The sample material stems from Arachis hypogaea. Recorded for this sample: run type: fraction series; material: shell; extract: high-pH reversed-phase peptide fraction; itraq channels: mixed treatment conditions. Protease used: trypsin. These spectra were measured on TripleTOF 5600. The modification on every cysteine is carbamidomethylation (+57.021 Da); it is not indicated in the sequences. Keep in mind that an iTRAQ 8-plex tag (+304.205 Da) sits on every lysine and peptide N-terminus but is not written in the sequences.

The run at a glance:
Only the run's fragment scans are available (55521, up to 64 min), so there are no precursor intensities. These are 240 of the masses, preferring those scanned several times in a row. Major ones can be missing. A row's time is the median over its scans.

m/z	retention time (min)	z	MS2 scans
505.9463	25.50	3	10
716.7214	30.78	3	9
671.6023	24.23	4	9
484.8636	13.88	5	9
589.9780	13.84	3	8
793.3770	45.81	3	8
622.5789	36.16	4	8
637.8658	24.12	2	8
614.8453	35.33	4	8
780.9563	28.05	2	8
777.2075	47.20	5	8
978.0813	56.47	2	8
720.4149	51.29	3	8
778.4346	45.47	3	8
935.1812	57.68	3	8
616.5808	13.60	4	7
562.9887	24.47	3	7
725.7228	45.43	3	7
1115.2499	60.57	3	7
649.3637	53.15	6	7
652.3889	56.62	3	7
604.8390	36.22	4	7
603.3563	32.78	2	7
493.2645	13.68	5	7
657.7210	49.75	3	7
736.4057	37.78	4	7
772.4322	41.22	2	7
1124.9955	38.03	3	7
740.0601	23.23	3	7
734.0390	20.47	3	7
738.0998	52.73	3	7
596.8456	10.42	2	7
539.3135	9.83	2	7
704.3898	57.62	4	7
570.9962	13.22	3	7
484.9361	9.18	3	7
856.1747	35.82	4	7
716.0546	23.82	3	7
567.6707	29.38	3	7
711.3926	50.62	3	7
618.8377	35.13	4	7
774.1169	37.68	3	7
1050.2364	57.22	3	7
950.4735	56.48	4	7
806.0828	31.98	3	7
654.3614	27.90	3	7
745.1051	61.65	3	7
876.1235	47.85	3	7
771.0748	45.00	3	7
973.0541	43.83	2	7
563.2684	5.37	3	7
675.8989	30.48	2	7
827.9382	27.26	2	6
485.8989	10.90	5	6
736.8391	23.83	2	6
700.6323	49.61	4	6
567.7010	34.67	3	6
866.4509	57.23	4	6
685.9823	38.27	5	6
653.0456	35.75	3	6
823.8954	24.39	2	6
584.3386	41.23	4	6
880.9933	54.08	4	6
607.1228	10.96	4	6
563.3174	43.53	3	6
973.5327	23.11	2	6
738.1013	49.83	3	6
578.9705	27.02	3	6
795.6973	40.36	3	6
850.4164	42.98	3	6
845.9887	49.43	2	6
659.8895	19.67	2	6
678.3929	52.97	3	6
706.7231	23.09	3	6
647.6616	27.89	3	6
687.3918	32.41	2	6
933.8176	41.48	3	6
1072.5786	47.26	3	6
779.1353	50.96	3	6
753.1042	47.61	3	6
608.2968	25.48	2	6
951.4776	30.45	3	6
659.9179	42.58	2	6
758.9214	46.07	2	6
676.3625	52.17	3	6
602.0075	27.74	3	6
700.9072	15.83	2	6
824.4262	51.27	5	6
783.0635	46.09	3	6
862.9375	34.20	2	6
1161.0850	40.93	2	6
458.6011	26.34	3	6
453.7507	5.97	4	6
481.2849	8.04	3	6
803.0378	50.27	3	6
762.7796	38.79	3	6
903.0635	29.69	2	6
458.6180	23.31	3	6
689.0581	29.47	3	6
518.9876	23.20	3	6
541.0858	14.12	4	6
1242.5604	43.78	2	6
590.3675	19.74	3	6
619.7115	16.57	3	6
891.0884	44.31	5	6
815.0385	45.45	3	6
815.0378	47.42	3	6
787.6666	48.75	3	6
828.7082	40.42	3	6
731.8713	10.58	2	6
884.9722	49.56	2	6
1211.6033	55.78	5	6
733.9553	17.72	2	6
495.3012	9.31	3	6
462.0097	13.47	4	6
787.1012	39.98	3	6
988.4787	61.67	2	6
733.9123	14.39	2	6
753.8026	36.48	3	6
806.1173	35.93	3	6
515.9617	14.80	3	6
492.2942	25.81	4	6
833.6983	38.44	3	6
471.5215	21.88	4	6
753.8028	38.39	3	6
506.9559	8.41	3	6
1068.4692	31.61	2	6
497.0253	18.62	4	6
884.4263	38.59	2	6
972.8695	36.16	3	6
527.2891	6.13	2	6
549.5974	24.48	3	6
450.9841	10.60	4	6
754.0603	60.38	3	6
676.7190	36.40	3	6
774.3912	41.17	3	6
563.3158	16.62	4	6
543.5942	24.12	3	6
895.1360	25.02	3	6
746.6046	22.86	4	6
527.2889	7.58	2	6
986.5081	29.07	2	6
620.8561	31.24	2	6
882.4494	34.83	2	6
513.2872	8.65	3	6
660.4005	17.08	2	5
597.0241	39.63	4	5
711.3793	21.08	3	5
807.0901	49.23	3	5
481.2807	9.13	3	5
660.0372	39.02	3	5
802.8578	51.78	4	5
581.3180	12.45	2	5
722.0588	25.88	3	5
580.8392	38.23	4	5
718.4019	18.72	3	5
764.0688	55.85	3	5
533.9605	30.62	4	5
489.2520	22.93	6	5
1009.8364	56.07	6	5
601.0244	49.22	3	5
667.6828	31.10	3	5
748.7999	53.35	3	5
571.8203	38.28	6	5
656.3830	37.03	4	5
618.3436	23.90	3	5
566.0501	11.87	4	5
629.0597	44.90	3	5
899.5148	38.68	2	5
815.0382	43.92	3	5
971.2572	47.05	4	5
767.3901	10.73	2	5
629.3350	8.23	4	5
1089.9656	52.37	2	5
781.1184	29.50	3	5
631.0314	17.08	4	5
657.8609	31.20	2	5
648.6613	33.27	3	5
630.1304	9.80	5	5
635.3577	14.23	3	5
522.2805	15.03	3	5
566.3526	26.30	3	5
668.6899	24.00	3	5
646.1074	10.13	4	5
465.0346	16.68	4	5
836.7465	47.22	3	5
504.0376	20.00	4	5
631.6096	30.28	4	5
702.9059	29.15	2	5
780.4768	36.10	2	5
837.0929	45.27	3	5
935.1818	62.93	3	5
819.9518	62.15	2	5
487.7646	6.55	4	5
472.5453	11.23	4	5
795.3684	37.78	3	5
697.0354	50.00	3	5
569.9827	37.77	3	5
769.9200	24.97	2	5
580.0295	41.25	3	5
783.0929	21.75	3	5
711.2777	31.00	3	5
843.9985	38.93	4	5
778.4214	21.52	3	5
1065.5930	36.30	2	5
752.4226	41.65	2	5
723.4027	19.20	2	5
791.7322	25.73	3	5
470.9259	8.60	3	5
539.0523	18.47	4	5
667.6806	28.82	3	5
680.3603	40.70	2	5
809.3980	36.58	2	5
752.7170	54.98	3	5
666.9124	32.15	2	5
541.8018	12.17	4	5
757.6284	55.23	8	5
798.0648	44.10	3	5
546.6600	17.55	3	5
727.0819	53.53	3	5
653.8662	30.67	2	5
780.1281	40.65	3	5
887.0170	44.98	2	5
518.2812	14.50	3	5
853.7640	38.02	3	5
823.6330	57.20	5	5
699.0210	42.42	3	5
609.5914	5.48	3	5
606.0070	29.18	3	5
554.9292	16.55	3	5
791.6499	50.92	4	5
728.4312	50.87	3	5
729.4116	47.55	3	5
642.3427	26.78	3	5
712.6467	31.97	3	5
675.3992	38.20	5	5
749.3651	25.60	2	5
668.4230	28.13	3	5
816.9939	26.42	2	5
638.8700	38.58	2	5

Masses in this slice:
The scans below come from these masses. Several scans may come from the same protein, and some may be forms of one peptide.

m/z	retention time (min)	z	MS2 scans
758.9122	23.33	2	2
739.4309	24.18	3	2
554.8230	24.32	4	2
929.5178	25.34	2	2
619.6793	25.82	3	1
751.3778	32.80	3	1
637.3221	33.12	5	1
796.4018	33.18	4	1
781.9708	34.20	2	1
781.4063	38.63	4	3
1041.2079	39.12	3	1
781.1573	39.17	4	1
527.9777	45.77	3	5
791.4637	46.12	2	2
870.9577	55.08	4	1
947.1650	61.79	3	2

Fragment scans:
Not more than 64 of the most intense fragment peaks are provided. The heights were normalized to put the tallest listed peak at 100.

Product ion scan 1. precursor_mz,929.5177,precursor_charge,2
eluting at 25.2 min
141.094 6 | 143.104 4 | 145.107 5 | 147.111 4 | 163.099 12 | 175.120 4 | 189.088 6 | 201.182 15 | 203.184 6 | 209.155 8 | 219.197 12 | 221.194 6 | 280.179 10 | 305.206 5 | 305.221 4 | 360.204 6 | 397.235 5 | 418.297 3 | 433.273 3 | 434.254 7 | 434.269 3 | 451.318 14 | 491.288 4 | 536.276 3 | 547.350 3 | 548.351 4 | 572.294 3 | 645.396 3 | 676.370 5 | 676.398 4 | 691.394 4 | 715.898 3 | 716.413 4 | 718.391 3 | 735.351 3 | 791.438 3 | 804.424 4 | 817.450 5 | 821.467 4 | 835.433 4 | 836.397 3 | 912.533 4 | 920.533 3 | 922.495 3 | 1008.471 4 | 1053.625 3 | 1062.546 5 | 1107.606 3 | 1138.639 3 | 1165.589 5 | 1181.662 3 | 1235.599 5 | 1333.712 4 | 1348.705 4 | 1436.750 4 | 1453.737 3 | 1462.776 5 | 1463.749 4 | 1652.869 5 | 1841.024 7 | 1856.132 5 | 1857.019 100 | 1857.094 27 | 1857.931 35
Likeliest peptide: ELEQMTEQIK as its M+1 isotope (confidence 35%)
Interpreted peaks: y_1+ 451.318 | b_1+ 434.254 | b_7+ 1165.589 | b_3+ 676.370 | b_2+ M+1 548.351 | b_2+ 547.350 | y_7+ 1181.662

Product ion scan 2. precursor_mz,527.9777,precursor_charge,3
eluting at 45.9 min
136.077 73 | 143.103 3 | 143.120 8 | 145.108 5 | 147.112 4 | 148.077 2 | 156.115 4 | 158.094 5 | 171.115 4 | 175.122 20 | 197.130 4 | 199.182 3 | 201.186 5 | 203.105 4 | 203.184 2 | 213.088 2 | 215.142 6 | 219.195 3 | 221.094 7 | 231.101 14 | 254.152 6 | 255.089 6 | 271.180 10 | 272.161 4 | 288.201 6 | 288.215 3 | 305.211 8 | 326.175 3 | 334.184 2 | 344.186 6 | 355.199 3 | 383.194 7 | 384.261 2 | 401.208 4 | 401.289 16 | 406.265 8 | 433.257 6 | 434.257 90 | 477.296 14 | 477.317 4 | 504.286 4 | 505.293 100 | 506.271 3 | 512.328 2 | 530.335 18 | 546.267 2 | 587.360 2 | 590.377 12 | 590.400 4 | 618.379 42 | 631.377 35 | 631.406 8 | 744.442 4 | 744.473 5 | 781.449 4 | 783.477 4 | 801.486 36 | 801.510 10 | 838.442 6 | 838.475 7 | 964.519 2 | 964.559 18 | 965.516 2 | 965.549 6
Likeliest peptide: EAIYGLTEILR (confidence 99%)
Interpreted peaks: b_2+ 505.293 | b_1+ 434.257 | Y immonium 136.077 | b_3+ 618.379 | y_7+ 801.486 | y_5+ 631.377 | y_1+ 175.122 | y_4+ 530.335 | y_8+ 964.559 | y_3+ 401.289 | a_2+ 477.296 | a_3+ 590.377 | y_2-NH3+ 271.180 | int GL-CO 143.120 | a_1+ 406.265 | whole tag 305.211 | b_5+ 838.475 | int YG 221.094 | int LT 215.142 | int GLT-H2O 254.152 | y_2+ 288.201 | y_1-NH3+ 158.094 | y_6+ 744.473 | int GL 171.115 | y_7-H2O+ 783.477 | int LT-H2O 197.130 | int GLT 272.161 | int GLTE 401.208 | b_4+ 781.449 | y_4-H2O+ 512.328 | y_3-NH3+ 384.261

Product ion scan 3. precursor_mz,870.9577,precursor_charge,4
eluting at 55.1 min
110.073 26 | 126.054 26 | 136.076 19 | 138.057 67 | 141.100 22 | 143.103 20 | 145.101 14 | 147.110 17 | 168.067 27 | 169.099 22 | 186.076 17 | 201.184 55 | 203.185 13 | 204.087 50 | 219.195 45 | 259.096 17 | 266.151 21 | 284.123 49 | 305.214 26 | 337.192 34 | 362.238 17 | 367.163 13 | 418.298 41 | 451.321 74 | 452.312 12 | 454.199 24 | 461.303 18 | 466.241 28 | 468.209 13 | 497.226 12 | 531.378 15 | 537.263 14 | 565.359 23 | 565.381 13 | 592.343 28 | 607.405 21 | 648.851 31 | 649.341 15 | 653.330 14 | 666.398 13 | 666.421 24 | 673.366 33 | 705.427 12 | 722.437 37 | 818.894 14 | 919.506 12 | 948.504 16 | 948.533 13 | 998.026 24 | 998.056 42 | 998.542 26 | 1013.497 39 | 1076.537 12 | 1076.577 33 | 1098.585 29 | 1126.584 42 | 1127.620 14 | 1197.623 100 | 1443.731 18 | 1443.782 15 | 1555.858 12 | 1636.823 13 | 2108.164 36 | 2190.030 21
Likeliest peptide: LIDNFDAQYHDIANDGTVFTFLTNK (confidence 90%)
Interpreted peaks: y_1+ 451.321 | b_1+ 418.298 | H immonium 110.073 | whole tag 305.214 | y_2+ 565.359 | b_17-H2O+ 2190.030 | Y immonium 136.076 | b_2+ 531.378 | b_11++ 818.894 | y_3+ 666.398 | b_11+ 1636.823 | b_7-NH3+ 1076.537

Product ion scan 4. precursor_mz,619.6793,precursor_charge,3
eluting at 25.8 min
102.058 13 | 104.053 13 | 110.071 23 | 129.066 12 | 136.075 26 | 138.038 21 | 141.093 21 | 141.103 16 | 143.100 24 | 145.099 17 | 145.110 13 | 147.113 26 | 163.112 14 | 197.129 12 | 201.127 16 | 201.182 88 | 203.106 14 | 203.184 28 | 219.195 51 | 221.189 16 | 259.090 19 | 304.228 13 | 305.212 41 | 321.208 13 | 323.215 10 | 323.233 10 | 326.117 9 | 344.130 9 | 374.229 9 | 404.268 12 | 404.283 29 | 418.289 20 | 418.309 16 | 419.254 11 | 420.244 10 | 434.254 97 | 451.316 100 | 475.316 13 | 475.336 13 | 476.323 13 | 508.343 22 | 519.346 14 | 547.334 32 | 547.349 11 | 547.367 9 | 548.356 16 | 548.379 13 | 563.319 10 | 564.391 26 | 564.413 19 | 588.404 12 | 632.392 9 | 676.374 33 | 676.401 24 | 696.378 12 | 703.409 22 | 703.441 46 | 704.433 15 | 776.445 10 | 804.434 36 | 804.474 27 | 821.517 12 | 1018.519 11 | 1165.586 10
Likeliest peptide: ELEQMTEQIK (confidence 99%)
Interpreted peaks: y_1+ 451.316 | b_1+ 434.254 | whole tag 305.212 | b_4+ 804.434 | b_3+ 676.374 | b_2+ 547.334 | y_4-NH3+ 804.474 | y_2+ 564.413 | a_2+ 519.346 | M immonium 104.053 | y_4+ 821.517 | b_6-H2O+ 1018.519 | a_4+ 776.445 | b_7+ 1165.586 | y_2-NH3+ 547.367

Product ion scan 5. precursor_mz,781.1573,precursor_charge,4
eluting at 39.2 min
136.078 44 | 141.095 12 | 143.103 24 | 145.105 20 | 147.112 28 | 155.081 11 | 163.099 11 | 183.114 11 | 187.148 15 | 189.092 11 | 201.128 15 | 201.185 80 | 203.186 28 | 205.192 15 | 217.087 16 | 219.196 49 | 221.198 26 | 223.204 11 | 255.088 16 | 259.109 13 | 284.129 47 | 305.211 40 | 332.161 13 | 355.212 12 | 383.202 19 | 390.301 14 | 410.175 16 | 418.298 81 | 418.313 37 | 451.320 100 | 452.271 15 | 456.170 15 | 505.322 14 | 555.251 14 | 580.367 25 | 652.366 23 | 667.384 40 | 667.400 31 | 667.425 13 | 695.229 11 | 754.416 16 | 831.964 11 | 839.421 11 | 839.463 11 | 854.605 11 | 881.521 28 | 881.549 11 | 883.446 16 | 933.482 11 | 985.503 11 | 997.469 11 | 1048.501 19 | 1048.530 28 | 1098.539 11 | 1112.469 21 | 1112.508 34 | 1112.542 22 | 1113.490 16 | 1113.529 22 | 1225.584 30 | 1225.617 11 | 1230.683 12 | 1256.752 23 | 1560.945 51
Likeliest peptide: ISM[Oxidation]SEEDLLNGPGEVYSVTLSEK (confidence 99%)
Interpreted peaks: y_1+ 451.320 | b_1+ 418.298 | Y immonium 136.078 | whole tag 305.211 | b_7+ 1112.508 | y_3+ 667.400 | b_8+ 1225.584 | y_5+ 881.521 | y_2+ 580.367 | b_3+ 652.366 | a_1+ 390.301 | b_2+ 505.322 | y_8+ 1230.683 | b_6+ 997.469 | b_6-CH4SO+ 933.482

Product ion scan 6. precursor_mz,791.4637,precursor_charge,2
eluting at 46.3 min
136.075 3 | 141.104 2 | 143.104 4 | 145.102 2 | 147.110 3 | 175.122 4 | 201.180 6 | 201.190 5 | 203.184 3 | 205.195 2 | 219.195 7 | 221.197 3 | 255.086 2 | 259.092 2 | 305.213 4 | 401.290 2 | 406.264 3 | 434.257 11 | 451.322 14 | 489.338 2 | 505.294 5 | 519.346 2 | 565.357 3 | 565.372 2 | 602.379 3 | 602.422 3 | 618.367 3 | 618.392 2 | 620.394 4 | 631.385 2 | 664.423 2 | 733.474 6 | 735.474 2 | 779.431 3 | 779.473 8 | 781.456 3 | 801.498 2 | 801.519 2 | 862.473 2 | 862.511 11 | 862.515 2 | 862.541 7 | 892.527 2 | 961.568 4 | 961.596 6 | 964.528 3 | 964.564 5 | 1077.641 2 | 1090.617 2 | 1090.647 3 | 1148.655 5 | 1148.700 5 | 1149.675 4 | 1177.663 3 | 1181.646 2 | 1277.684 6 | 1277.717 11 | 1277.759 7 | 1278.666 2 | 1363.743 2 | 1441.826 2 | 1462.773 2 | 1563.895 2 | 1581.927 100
The same neutral mass as scan 2, in a different charge state and at about the same time. Recurring here: scan 2's b_2+, b_3+, b_4+, y_1+, y_3+, y_5+, y_7+ and y_8+.
Likeliest peptide: EAIYGLTEILR (confidence 90%)
Interpreted peaks: parent+ 1581.927 | b_1+ 434.257 | y_10+ 1148.655 | b_2+ 505.294 | y_8+ 964.564 | y_1+ 175.122 | whole tag 305.213 | a_1+ 406.264 | b_3+ 618.367 | b_4+ 781.456 | Y immonium 136.075 | b_8+ 1181.646 | y_7+ 801.498 | y_3+ 401.290 | y_9+ 1077.641 | y_5+ 631.385

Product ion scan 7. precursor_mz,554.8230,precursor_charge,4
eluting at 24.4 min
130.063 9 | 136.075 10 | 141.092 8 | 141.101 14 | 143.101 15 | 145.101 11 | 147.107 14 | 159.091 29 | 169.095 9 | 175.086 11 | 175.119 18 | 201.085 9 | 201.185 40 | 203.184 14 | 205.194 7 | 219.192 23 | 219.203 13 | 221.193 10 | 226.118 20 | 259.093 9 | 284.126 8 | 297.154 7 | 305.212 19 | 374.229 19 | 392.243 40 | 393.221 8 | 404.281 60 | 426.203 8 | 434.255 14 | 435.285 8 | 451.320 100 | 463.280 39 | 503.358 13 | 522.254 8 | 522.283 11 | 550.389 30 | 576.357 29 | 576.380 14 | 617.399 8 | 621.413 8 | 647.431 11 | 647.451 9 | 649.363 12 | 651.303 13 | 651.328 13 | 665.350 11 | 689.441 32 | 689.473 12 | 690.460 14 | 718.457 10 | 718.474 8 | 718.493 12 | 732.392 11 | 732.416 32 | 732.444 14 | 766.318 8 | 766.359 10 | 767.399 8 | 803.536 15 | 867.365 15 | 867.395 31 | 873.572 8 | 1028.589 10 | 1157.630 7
Likeliest peptide: VVNDPQAELIDPAVK (confidence 99%)
Interpreted peaks: y_1+ 451.320 | b_1+ 404.281 | b_4+ 732.416 | y_2+ 550.389 | whole tag 305.212 | b_2+ 503.358 | int VNDP 426.203 | int DPA 284.126 | y_4+ 718.474 | b_3+ 617.399 | y_3+ 621.413 | b_8+ 1157.630

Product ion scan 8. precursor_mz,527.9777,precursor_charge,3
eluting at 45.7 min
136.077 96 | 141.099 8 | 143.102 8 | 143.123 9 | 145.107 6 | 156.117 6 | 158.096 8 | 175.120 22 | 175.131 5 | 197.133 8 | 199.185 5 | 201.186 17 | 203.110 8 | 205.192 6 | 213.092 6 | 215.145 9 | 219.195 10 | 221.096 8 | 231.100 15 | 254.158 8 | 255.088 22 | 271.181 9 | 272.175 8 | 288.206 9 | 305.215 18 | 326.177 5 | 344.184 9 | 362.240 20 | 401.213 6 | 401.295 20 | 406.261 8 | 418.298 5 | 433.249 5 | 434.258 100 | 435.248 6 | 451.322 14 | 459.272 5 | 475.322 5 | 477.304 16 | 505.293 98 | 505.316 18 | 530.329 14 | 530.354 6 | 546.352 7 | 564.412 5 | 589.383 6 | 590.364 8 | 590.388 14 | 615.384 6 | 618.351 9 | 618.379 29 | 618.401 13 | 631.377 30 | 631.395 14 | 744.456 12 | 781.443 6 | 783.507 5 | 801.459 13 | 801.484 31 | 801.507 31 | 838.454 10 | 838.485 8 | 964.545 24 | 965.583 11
Same precursor as scan 2 and at about the same time. The peaks in common include scan 2's y_1+, y_2+, y_3+, y_4+, y_5+, y_6+, y_7+ and y_8+.
Likeliest peptide: EAIYGLTEILR (confidence 99%)
Interpreted peaks: b_1+ 434.258 | b_2+ 505.293 | Y immonium 136.077 | y_7+ 801.484 | y_5+ 631.377 | b_3+ 618.379 | y_8+ 964.545 | y_1+ 175.120 | y_3+ 401.295 | whole tag 305.215 | a_2+ 477.304 | int TE 231.100 | y_4+ 530.329 | a_3+ 590.388 | y_6+ 744.456 | b_5+ 838.454 | y_2+ 288.206 | int LTE 344.184 | y_2-NH3+ 271.181 | a_1+ 406.261 | b_4+ 781.443

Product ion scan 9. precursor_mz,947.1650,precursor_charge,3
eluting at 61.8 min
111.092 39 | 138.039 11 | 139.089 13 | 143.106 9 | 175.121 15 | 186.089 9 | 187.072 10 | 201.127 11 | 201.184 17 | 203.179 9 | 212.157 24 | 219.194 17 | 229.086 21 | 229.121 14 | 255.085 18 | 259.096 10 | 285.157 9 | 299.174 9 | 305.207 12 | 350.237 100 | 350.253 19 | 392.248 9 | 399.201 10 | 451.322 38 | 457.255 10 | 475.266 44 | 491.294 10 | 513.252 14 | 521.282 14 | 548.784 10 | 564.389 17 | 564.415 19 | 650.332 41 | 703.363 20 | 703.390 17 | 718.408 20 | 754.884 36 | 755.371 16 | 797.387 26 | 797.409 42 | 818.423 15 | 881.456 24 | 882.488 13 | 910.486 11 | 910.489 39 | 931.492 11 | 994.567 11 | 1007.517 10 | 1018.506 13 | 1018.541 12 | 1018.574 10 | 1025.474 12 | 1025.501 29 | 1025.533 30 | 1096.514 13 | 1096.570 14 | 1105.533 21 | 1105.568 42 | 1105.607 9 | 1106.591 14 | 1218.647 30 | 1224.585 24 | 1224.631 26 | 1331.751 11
Likeliest peptide: SEEFIDAQVNALLSSLDIDSNVR (confidence 99%)
Interpreted peaks: y_4+ 475.266 | b_4+ 797.409 | b_3+ 650.332 | y_11+ 1218.647 | b_6+ 1025.501 | y_22++ 1224.631 | b_8+ 1224.585 | y_10+ 1105.533 | y_6+ 703.363 | y_1+ 175.121 | b_2+ 521.282 | y_9+ 1018.506 | a_5+ 882.488 | b_5+ 910.486 | y_8+ 931.492 | y_4-H2O+ 457.255 | b_6-H2O+ 1007.517 | int VNA 285.157 | int AQV 299.174 | b_1+ 392.248

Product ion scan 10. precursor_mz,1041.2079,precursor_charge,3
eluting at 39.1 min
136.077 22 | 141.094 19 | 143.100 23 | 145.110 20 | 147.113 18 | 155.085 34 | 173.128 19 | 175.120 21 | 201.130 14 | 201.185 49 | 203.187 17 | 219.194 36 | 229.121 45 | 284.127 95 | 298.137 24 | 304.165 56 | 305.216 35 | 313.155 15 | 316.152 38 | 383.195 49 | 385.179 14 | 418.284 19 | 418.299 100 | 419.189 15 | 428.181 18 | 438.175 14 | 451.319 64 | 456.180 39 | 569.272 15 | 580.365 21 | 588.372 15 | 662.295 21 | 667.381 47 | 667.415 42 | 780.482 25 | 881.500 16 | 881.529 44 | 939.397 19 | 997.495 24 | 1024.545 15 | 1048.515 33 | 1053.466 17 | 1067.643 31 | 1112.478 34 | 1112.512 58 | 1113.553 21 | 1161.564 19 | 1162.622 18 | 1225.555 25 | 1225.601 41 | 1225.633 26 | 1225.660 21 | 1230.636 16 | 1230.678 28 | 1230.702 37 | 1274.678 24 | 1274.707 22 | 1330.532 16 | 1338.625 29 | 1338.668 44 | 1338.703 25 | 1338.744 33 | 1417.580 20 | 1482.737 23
The same neutral mass as scan 5, in a different charge state and at about the same time. Recurring here: that scan's b_1+, b_7+, b_8+, y_1+, y_2+, y_5+ and y_8+.
Likeliest peptide: ISM[Oxidation]SEEDLLNGPGEVYSVTLSEK (confidence 99%)
Interpreted peaks: b_1+ 418.299 | int PGE 284.127 | y_1+ 451.319 | b_7+ 1112.512 | int PGEV 383.195 | y_5+ 881.529 | b_9+ 1338.668 | b_8+ 1225.601 | whole tag 305.216 | b_7-CH4SO+ 1048.515 | y_7+ 1067.643 | y_8+ 1230.678 | y_4+ 780.482 | b_9-CH4SO+ 1274.678 | b_6+ 997.495 | Y immonium 136.077 | y_2+ 580.365 | b_3-CH4SO+ 588.372

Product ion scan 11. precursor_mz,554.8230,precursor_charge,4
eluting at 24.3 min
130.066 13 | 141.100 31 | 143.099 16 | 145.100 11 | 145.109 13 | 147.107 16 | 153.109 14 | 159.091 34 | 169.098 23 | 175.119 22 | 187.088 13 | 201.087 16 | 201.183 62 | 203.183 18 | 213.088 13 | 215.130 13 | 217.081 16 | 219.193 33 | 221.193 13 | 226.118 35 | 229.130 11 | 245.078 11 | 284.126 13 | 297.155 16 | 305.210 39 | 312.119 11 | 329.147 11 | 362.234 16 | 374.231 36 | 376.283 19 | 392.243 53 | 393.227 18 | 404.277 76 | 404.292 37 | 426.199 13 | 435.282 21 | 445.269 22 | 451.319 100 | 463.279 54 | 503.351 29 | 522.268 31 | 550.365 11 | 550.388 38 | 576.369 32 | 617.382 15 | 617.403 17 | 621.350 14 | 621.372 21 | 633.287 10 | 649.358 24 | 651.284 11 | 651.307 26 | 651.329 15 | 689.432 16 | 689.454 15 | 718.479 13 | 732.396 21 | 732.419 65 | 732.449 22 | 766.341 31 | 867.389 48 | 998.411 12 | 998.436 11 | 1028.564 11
The same precursor as scan 7 and at about the same time. The peaks in common include that scan's b_1+, b_2+, b_4+, y_1+, y_2+ and y_4+.
Likeliest peptide: VVNDPQAELIDPAVK (confidence 99%)
Interpreted peaks: y_1+ 451.319 | b_1+ 404.277 | b_4+ 732.419 | whole tag 305.210 | y_2+ 550.388 | b_2+ 503.351 | y_9-H2O++ 621.372 | a_1+ 376.283 | int PQA 297.155 | b_3+ 617.382 | int VNDP 426.199 | y_4+ 718.479 | int DPA 284.126 | int VND 329.147 | b_7+ 1028.564

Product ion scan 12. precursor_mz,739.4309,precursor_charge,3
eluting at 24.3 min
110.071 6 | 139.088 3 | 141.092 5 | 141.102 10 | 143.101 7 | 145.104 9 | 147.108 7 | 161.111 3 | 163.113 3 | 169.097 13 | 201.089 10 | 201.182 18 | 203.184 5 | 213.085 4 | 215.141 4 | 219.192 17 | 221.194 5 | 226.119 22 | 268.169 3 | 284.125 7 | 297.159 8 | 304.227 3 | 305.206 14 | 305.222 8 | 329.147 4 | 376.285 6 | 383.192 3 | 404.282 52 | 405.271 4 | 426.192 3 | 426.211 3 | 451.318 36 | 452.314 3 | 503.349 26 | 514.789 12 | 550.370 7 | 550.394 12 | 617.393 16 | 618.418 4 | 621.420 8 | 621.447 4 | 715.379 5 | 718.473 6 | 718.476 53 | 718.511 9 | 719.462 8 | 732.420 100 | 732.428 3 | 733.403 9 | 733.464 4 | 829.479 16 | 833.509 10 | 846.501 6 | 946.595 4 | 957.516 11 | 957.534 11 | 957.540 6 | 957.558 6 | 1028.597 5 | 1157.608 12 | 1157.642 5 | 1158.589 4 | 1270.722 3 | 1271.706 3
Same neutral mass as scan 7, in a different charge state and at about the same time. Recurring here: scan 7's b_2+, b_3+, b_4+, b_8+, y_1+, y_2+, y_3+ and y_4+.
Likeliest peptide: VVNDPQAELIDPAVK (confidence 99%)
Interpreted peaks: b_4+ 732.420 | y_4+ 718.476 | b_1+ 404.282 | y_1+ 451.318 | b_2+ 503.349 | int PQ 226.119 | b_5+ 829.479 | b_3+ 617.393 | int PA 169.097 | b_8+ 1157.608 | y_2+ 550.394 | b_6+ 957.534 | y_5+ 833.509 | int PA-CO 141.102 | int AE 201.089 | int PQA 297.159 | y_3+ 621.420 | int DPA 284.125 | a_1+ 376.285 | y_6+ 946.595 | int DP 213.085 | int VND 329.147 | int DPAV 383.192

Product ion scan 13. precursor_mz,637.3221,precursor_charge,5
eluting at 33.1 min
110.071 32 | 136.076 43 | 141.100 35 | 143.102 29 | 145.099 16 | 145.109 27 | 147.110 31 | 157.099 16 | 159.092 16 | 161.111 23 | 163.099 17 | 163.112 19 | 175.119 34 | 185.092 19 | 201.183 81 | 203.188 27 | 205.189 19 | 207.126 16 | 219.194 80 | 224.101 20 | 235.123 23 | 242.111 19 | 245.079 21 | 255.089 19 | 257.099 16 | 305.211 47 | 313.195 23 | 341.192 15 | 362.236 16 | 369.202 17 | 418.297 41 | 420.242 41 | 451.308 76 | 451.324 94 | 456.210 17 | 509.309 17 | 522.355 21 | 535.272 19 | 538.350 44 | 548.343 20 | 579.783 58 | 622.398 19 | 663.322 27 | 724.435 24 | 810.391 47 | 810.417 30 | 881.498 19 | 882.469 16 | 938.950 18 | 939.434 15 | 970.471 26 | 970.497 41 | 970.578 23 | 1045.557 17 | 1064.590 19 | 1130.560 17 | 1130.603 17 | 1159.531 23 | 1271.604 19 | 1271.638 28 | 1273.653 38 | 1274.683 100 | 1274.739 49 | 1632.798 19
Likeliest peptide: N[Deamidated]N[Deamidated]AGFPHNIVFDEDEIPSGVDASK (confidence 90%)
Interpreted peaks: y_1+ 451.324 | b_8++ 579.783 | b_5+ 810.391 | y_2+ 538.350 | b_1+ 420.242 | H immonium 110.071 | b_9+ 1271.638 | b_4+ 663.322 | y_8+ 1064.590 | b_12+ 1632.798 | b_2+ 535.272 | b_14++ 938.950 | int PSGVD 456.210

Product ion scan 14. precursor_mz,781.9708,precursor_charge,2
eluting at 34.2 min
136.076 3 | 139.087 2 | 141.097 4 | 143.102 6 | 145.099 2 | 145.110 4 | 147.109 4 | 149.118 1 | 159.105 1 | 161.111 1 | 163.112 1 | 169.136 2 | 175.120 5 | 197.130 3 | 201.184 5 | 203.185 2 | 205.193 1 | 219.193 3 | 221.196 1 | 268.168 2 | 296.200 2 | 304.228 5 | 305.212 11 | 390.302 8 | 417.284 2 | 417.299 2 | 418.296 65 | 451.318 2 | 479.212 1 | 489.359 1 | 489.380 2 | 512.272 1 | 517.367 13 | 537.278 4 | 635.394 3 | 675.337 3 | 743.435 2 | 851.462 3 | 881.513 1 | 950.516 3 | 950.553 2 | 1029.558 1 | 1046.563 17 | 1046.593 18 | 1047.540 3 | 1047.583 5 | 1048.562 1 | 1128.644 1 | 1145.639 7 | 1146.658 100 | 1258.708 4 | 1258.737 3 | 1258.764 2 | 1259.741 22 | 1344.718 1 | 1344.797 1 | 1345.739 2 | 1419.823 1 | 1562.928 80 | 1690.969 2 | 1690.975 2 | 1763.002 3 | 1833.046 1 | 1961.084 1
Likeliest peptide: LVPVALEGSAFR (confidence 90%)
Interpreted peaks: parent+ 1562.928 | b_1+ 418.296 | y_10+ 1046.563 | b_2+ 517.367 | whole tag 305.212 | a_1+ 390.302 | y_11+ 1145.639 | y_1+ 175.120 | y_5+ 537.278 | int PVA 268.168 | int VPV 296.200

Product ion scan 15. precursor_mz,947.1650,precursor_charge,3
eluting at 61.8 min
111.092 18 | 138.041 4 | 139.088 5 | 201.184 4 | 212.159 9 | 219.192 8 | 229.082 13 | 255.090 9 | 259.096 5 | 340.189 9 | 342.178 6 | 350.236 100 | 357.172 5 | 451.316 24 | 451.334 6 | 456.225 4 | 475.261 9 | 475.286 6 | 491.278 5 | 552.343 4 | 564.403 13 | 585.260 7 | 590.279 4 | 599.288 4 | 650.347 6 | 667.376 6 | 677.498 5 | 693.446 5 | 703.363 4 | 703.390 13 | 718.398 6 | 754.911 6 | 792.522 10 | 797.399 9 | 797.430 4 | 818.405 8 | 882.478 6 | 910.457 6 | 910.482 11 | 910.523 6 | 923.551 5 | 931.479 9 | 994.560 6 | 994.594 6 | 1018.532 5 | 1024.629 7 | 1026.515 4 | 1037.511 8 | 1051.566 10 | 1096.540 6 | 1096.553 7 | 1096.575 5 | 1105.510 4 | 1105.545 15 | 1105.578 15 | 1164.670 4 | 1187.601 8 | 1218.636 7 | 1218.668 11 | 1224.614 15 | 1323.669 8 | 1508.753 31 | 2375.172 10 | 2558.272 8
The same precursor as scan 9 and at about the same time. Shared peaks include scan 9's b_4+, b_5+, y_4+, y_6+, y_8+, y_10+ and y_11+.
Likeliest peptide: SEEFIDAQVNALLSSLDIDSNVR (confidence 99%)
Interpreted peaks: b_11+ 1508.753 | b_8+ 1224.614 | y_10+ 1105.545 | b_5+ 910.482 | y_4+ 475.261 | y_8+ 931.479 | b_4+ 797.399 | b_9+ 1323.669 | y_7+ 818.405 | y_11+ 1218.636 | int QVN 342.178 | b_7+ 1096.540 | y_9+ 1018.532 | y_5+ 590.279 | y_6+ 703.363

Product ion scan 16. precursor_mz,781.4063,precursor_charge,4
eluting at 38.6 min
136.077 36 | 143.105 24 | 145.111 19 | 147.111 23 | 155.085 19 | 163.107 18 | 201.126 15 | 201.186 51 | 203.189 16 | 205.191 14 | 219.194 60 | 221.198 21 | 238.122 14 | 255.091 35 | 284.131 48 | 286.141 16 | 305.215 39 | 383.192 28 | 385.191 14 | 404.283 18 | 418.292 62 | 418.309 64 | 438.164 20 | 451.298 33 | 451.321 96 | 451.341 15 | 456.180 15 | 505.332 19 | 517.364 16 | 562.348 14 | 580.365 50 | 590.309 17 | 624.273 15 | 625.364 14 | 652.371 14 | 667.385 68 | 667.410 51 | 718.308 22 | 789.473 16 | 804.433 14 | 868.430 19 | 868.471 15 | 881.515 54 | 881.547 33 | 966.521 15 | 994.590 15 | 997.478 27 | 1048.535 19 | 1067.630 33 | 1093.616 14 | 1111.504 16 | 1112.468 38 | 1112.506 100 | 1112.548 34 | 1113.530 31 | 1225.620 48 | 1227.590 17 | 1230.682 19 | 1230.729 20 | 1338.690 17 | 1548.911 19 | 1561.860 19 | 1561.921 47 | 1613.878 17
Compared with scan 10, this peptide measures about 0.99 Da heavier. Recurring here: scan 10's b_6+, b_7+, b_9+, y_1+, y_2+, y_5+, y_7+ and y_8+.
Likeliest peptide: ISM[Oxidation]SEEDLLN[Deamidated]GPGEVYSVTLSEK (confidence 75%); alternatively ISM[Oxidation]SEEDLLNGPGEVYSVTLSEK as its M+1 isotope (confidence 15%)
Interpreted peaks, assuming the first: b_7+ 1112.506 | y_1+ 451.321 | y_3+ 667.385 | b_1+ 418.292 | y_5+ 881.515 | y_2+ 580.365 | whole tag 305.215 | Y immonium 136.077 | y_7+ 1067.630 | int LN[Deamidated]GP 383.192 | b_6+ 997.478 | b_2+ 505.332 | y_8+ 1230.682 | b_5+ 868.430 | b_9+ 1338.690 | y_20-NH3++ 1227.590 | int LN[Deamidated]G 286.141 | b_3+ 652.371 | y_2-H2O+ 562.348

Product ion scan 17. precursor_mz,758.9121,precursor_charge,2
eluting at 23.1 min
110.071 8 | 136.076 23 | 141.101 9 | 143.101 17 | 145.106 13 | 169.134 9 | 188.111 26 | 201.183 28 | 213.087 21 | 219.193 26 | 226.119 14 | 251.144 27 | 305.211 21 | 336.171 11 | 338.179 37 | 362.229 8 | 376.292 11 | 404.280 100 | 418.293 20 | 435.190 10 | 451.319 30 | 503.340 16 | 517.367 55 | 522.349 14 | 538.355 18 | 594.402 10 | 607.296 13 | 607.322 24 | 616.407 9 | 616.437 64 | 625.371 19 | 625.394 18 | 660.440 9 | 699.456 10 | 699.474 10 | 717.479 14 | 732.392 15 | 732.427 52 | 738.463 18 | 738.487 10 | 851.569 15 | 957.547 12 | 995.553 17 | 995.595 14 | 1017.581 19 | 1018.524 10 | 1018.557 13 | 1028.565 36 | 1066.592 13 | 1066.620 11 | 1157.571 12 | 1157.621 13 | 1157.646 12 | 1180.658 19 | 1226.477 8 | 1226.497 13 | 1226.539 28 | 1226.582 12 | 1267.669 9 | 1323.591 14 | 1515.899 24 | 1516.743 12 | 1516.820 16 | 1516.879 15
Compared with scan 7, this peptide measures about 699.45 Da lighter. Recurring here: that scan's b_1+, b_4+ and b_8+.
Likeliest peptide: VVNDPQAELID (confidence 98%)
Interpreted peaks: b_1+ 404.280 | b_4+ 732.427 | b_7+ 1028.565 | whole tag 305.211 | b_2+ 503.340 | parent+ 1516.820 | b_8+ 1157.621 | b_6+ 957.547 | a_1+ 376.292

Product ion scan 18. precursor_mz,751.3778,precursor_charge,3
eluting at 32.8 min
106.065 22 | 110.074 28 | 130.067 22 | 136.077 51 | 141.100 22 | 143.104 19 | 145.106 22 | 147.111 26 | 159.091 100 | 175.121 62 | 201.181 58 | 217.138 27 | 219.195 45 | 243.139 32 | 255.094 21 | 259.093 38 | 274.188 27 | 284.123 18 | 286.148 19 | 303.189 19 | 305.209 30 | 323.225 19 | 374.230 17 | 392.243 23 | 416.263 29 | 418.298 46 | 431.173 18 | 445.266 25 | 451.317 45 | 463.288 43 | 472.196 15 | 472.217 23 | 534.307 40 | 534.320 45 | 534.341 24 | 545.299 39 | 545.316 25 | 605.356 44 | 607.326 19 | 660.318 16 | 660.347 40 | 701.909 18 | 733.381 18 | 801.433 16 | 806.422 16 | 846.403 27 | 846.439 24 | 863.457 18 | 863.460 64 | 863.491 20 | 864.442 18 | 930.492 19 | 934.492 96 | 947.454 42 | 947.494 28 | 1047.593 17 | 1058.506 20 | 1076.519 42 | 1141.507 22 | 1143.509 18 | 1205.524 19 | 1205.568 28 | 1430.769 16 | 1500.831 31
Likeliest peptide: SAAASGGGALEETWDEIQR (confidence 99%)
Interpreted peaks: W immonium 159.091 | b_9+ 934.492 | y_1+ 175.121 | b_3+ 534.320 | b_4+ 605.356 | b_2+ 463.288 | y_7+ 947.454 | y_8+ 1076.519 | y_4+ 545.299 | y_3+ 416.263 | y_6+ 846.403 | b_2-H2O+ 445.266 | b_1+ 392.243 | y_8-H2O+ 1058.506 | y_9+ 1205.524 | y_2-NH3+ 286.148 | b_8+ 863.457 | b_10+ 1047.593 | y_5+ 660.318 | b_7+ 806.422

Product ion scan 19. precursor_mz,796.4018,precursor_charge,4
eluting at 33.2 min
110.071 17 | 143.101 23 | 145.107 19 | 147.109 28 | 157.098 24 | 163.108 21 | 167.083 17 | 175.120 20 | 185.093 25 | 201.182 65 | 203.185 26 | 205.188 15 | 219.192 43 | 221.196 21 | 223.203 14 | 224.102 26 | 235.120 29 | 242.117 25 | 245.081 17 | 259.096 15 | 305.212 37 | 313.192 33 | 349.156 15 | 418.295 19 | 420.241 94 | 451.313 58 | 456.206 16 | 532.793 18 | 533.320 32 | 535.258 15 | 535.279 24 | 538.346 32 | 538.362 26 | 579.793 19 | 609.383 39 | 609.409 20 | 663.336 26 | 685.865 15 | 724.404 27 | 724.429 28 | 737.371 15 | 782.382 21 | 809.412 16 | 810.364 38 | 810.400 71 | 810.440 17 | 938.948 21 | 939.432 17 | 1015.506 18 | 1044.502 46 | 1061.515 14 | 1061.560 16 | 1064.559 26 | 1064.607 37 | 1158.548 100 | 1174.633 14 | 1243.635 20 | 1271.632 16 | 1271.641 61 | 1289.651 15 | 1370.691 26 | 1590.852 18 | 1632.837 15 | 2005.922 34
The same neutral mass as scan 13, in a different charge state and at about the same time. The peaks in common include scan 13's b_1+, b_4+, b_5+, b_9+, b_14++, y_1+, y_2+ and y_8+.
Likeliest peptide: N[Deamidated]N[Deamidated]AGFPHNIVFDEDEIPSGVDASK (confidence 99%)
Interpreted peaks: b_8+ 1158.548 | b_1+ 420.241 | b_5+ 810.400 | y_1+ 451.313 | b_7+ 1044.502 | y_3+ 609.383 | whole tag 305.212 | y_8+ 1064.607 | b_15+ 2005.922 | y_2+ 538.346 | y_4+ 724.404 | b_10+ 1370.691 | b_4+ 663.336 | b_14++ 938.948 | a_9+ 1243.635 | y_8++ 532.793 | H immonium 110.071 | b_9+ 1271.632 | int PSGVD 456.206 | b_2+ 535.258 | b_10++ 685.865 | y_17-NH3++ 1061.515

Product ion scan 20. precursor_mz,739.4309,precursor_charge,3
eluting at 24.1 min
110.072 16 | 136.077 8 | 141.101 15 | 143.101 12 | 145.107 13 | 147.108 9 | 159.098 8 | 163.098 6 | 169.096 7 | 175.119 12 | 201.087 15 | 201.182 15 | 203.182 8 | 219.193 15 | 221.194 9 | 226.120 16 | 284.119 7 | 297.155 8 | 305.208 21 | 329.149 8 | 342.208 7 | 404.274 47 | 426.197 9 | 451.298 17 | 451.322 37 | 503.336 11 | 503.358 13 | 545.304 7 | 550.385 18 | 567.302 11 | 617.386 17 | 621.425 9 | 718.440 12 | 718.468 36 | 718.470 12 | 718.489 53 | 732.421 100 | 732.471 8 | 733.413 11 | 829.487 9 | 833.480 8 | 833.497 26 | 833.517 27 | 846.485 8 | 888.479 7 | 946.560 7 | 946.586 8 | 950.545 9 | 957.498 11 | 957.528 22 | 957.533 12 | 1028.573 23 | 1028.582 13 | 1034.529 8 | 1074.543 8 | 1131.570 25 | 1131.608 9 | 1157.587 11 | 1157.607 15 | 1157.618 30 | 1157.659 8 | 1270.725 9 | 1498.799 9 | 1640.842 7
Same precursor as scan 12 and at about the same time. Shared peaks include scan 12's b_6+, b_8+, y_1+, y_2+, y_3+, y_4+, y_5+ and y_6+.
Likeliest peptide: VVNDPQAELIDPAVK (confidence 99%)
Interpreted peaks: b_4+ 732.421 | b_1+ 404.274 | y_1+ 451.322 | y_5+ 833.497 | b_7+ 1028.573 | b_6+ 957.528 | y_2+ 550.385 | b_3+ 617.386 | b_8+ 1157.607 | b_2+ 503.358 | y_4+ 718.470 | parent-H2O+++ 733.413 | y_3+ 621.425 | int VNDP 426.197 | b_11+ 1498.799 | b_5+ 829.487 | y_6+ 946.586 | int PQA 297.155

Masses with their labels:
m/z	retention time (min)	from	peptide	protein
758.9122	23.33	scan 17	VVNDPQAELID	NAD-dependent epimerase/dehydratase domain-containing protein (A0A445A7C6)
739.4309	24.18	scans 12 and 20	VVNDPQAELIDPAVK	NAD-dependent epimerase/dehydratase domain-containing protein (A0A445A7C6)
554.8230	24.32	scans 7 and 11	VVNDPQAELIDPAVK	NAD-dependent epimerase/dehydratase domain-containing protein (A0A445A7C6)
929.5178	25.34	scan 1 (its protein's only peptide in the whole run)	ELEQMTEQIK as its M+1 isotope (only a guess)	Nucleoporin NSP1-like C-terminal domain-containing protein (A0A445CV67), if the peptide is right (rests on one peptide)
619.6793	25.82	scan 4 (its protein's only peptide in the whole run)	ELEQMTEQIK	Nucleoporin NSP1-like C-terminal domain-containing protein (A0A445CV67) (rests on one peptide)
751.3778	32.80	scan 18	SAAASGGGALEETWDEIQR	Uncharacterized protein (A0A444XBF3)
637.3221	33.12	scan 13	N[Deamidated]N[Deamidated]AGFPHNIVFDEDEIPSGVDASK	Plastocyanin (A0A445BRM4)
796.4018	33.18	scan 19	N[Deamidated]N[Deamidated]AGFPHNIVFDEDEIPSGVDASK	Plastocyanin (A0A445BRM4)
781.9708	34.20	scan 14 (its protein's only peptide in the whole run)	LVPVALEGSAFR	AAA+ ATPase domain-containing protein (A0A445BJM4) (rests on one peptide)
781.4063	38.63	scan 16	ISM[Oxidation]SEEDLLN[Deamidated]GPGEVYSVTLSEK (uncertain)	Plastocyanin (A0A445BRM4)
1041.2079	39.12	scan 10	ISM[Oxidation]SEEDLLNGPGEVYSVTLSEK	Plastocyanin (A0A445BRM4)
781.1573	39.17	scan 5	ISM[Oxidation]SEEDLLNGPGEVYSVTLSEK	Plastocyanin (A0A445BRM4)
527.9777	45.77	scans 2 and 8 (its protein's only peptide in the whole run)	EAIYGLTEILR	Semialdehyde dehydrogenase NAD-binding domain-containing protein (A0A445B796) (rests on one peptide)
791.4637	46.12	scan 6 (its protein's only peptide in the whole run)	EAIYGLTEILR	Semialdehyde dehydrogenase NAD-binding domain-containing protein (A0A445B796) (rests on one peptide)
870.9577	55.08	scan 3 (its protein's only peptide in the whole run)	LIDNFDAQYHDIANDGTVFTFLTNK	Prolyl endopeptidase (A0A445CCQ1) (rests on one peptide)
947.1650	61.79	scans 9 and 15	SEEFIDAQVNALLSSLDIDSNVR	Uncharacterized protein (A0A444XBF3)

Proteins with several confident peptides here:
- Scans 5, 10, 13, 16 and 19: 2 peptides of Plastocyanin (Ahy_A08g037709, A0A445BRM4). These scans cover residues 102-148 of its 170 residues.
- Scans 7, 11, 12, 17 and 20: 2 peptides of NAD-dependent epimerase/dehydratase domain-containing protein (Ahy_B03g067633, A0A445A7C6). These scans cover residues 102-116 of its 334 residues.
- Scans 9, 15 and 18: 2 peptides of Uncharacterized protein (Ahy_B09g094523, A0A444XBF3). These scans cover residues 95-113 and 199-221 of its 747 residues.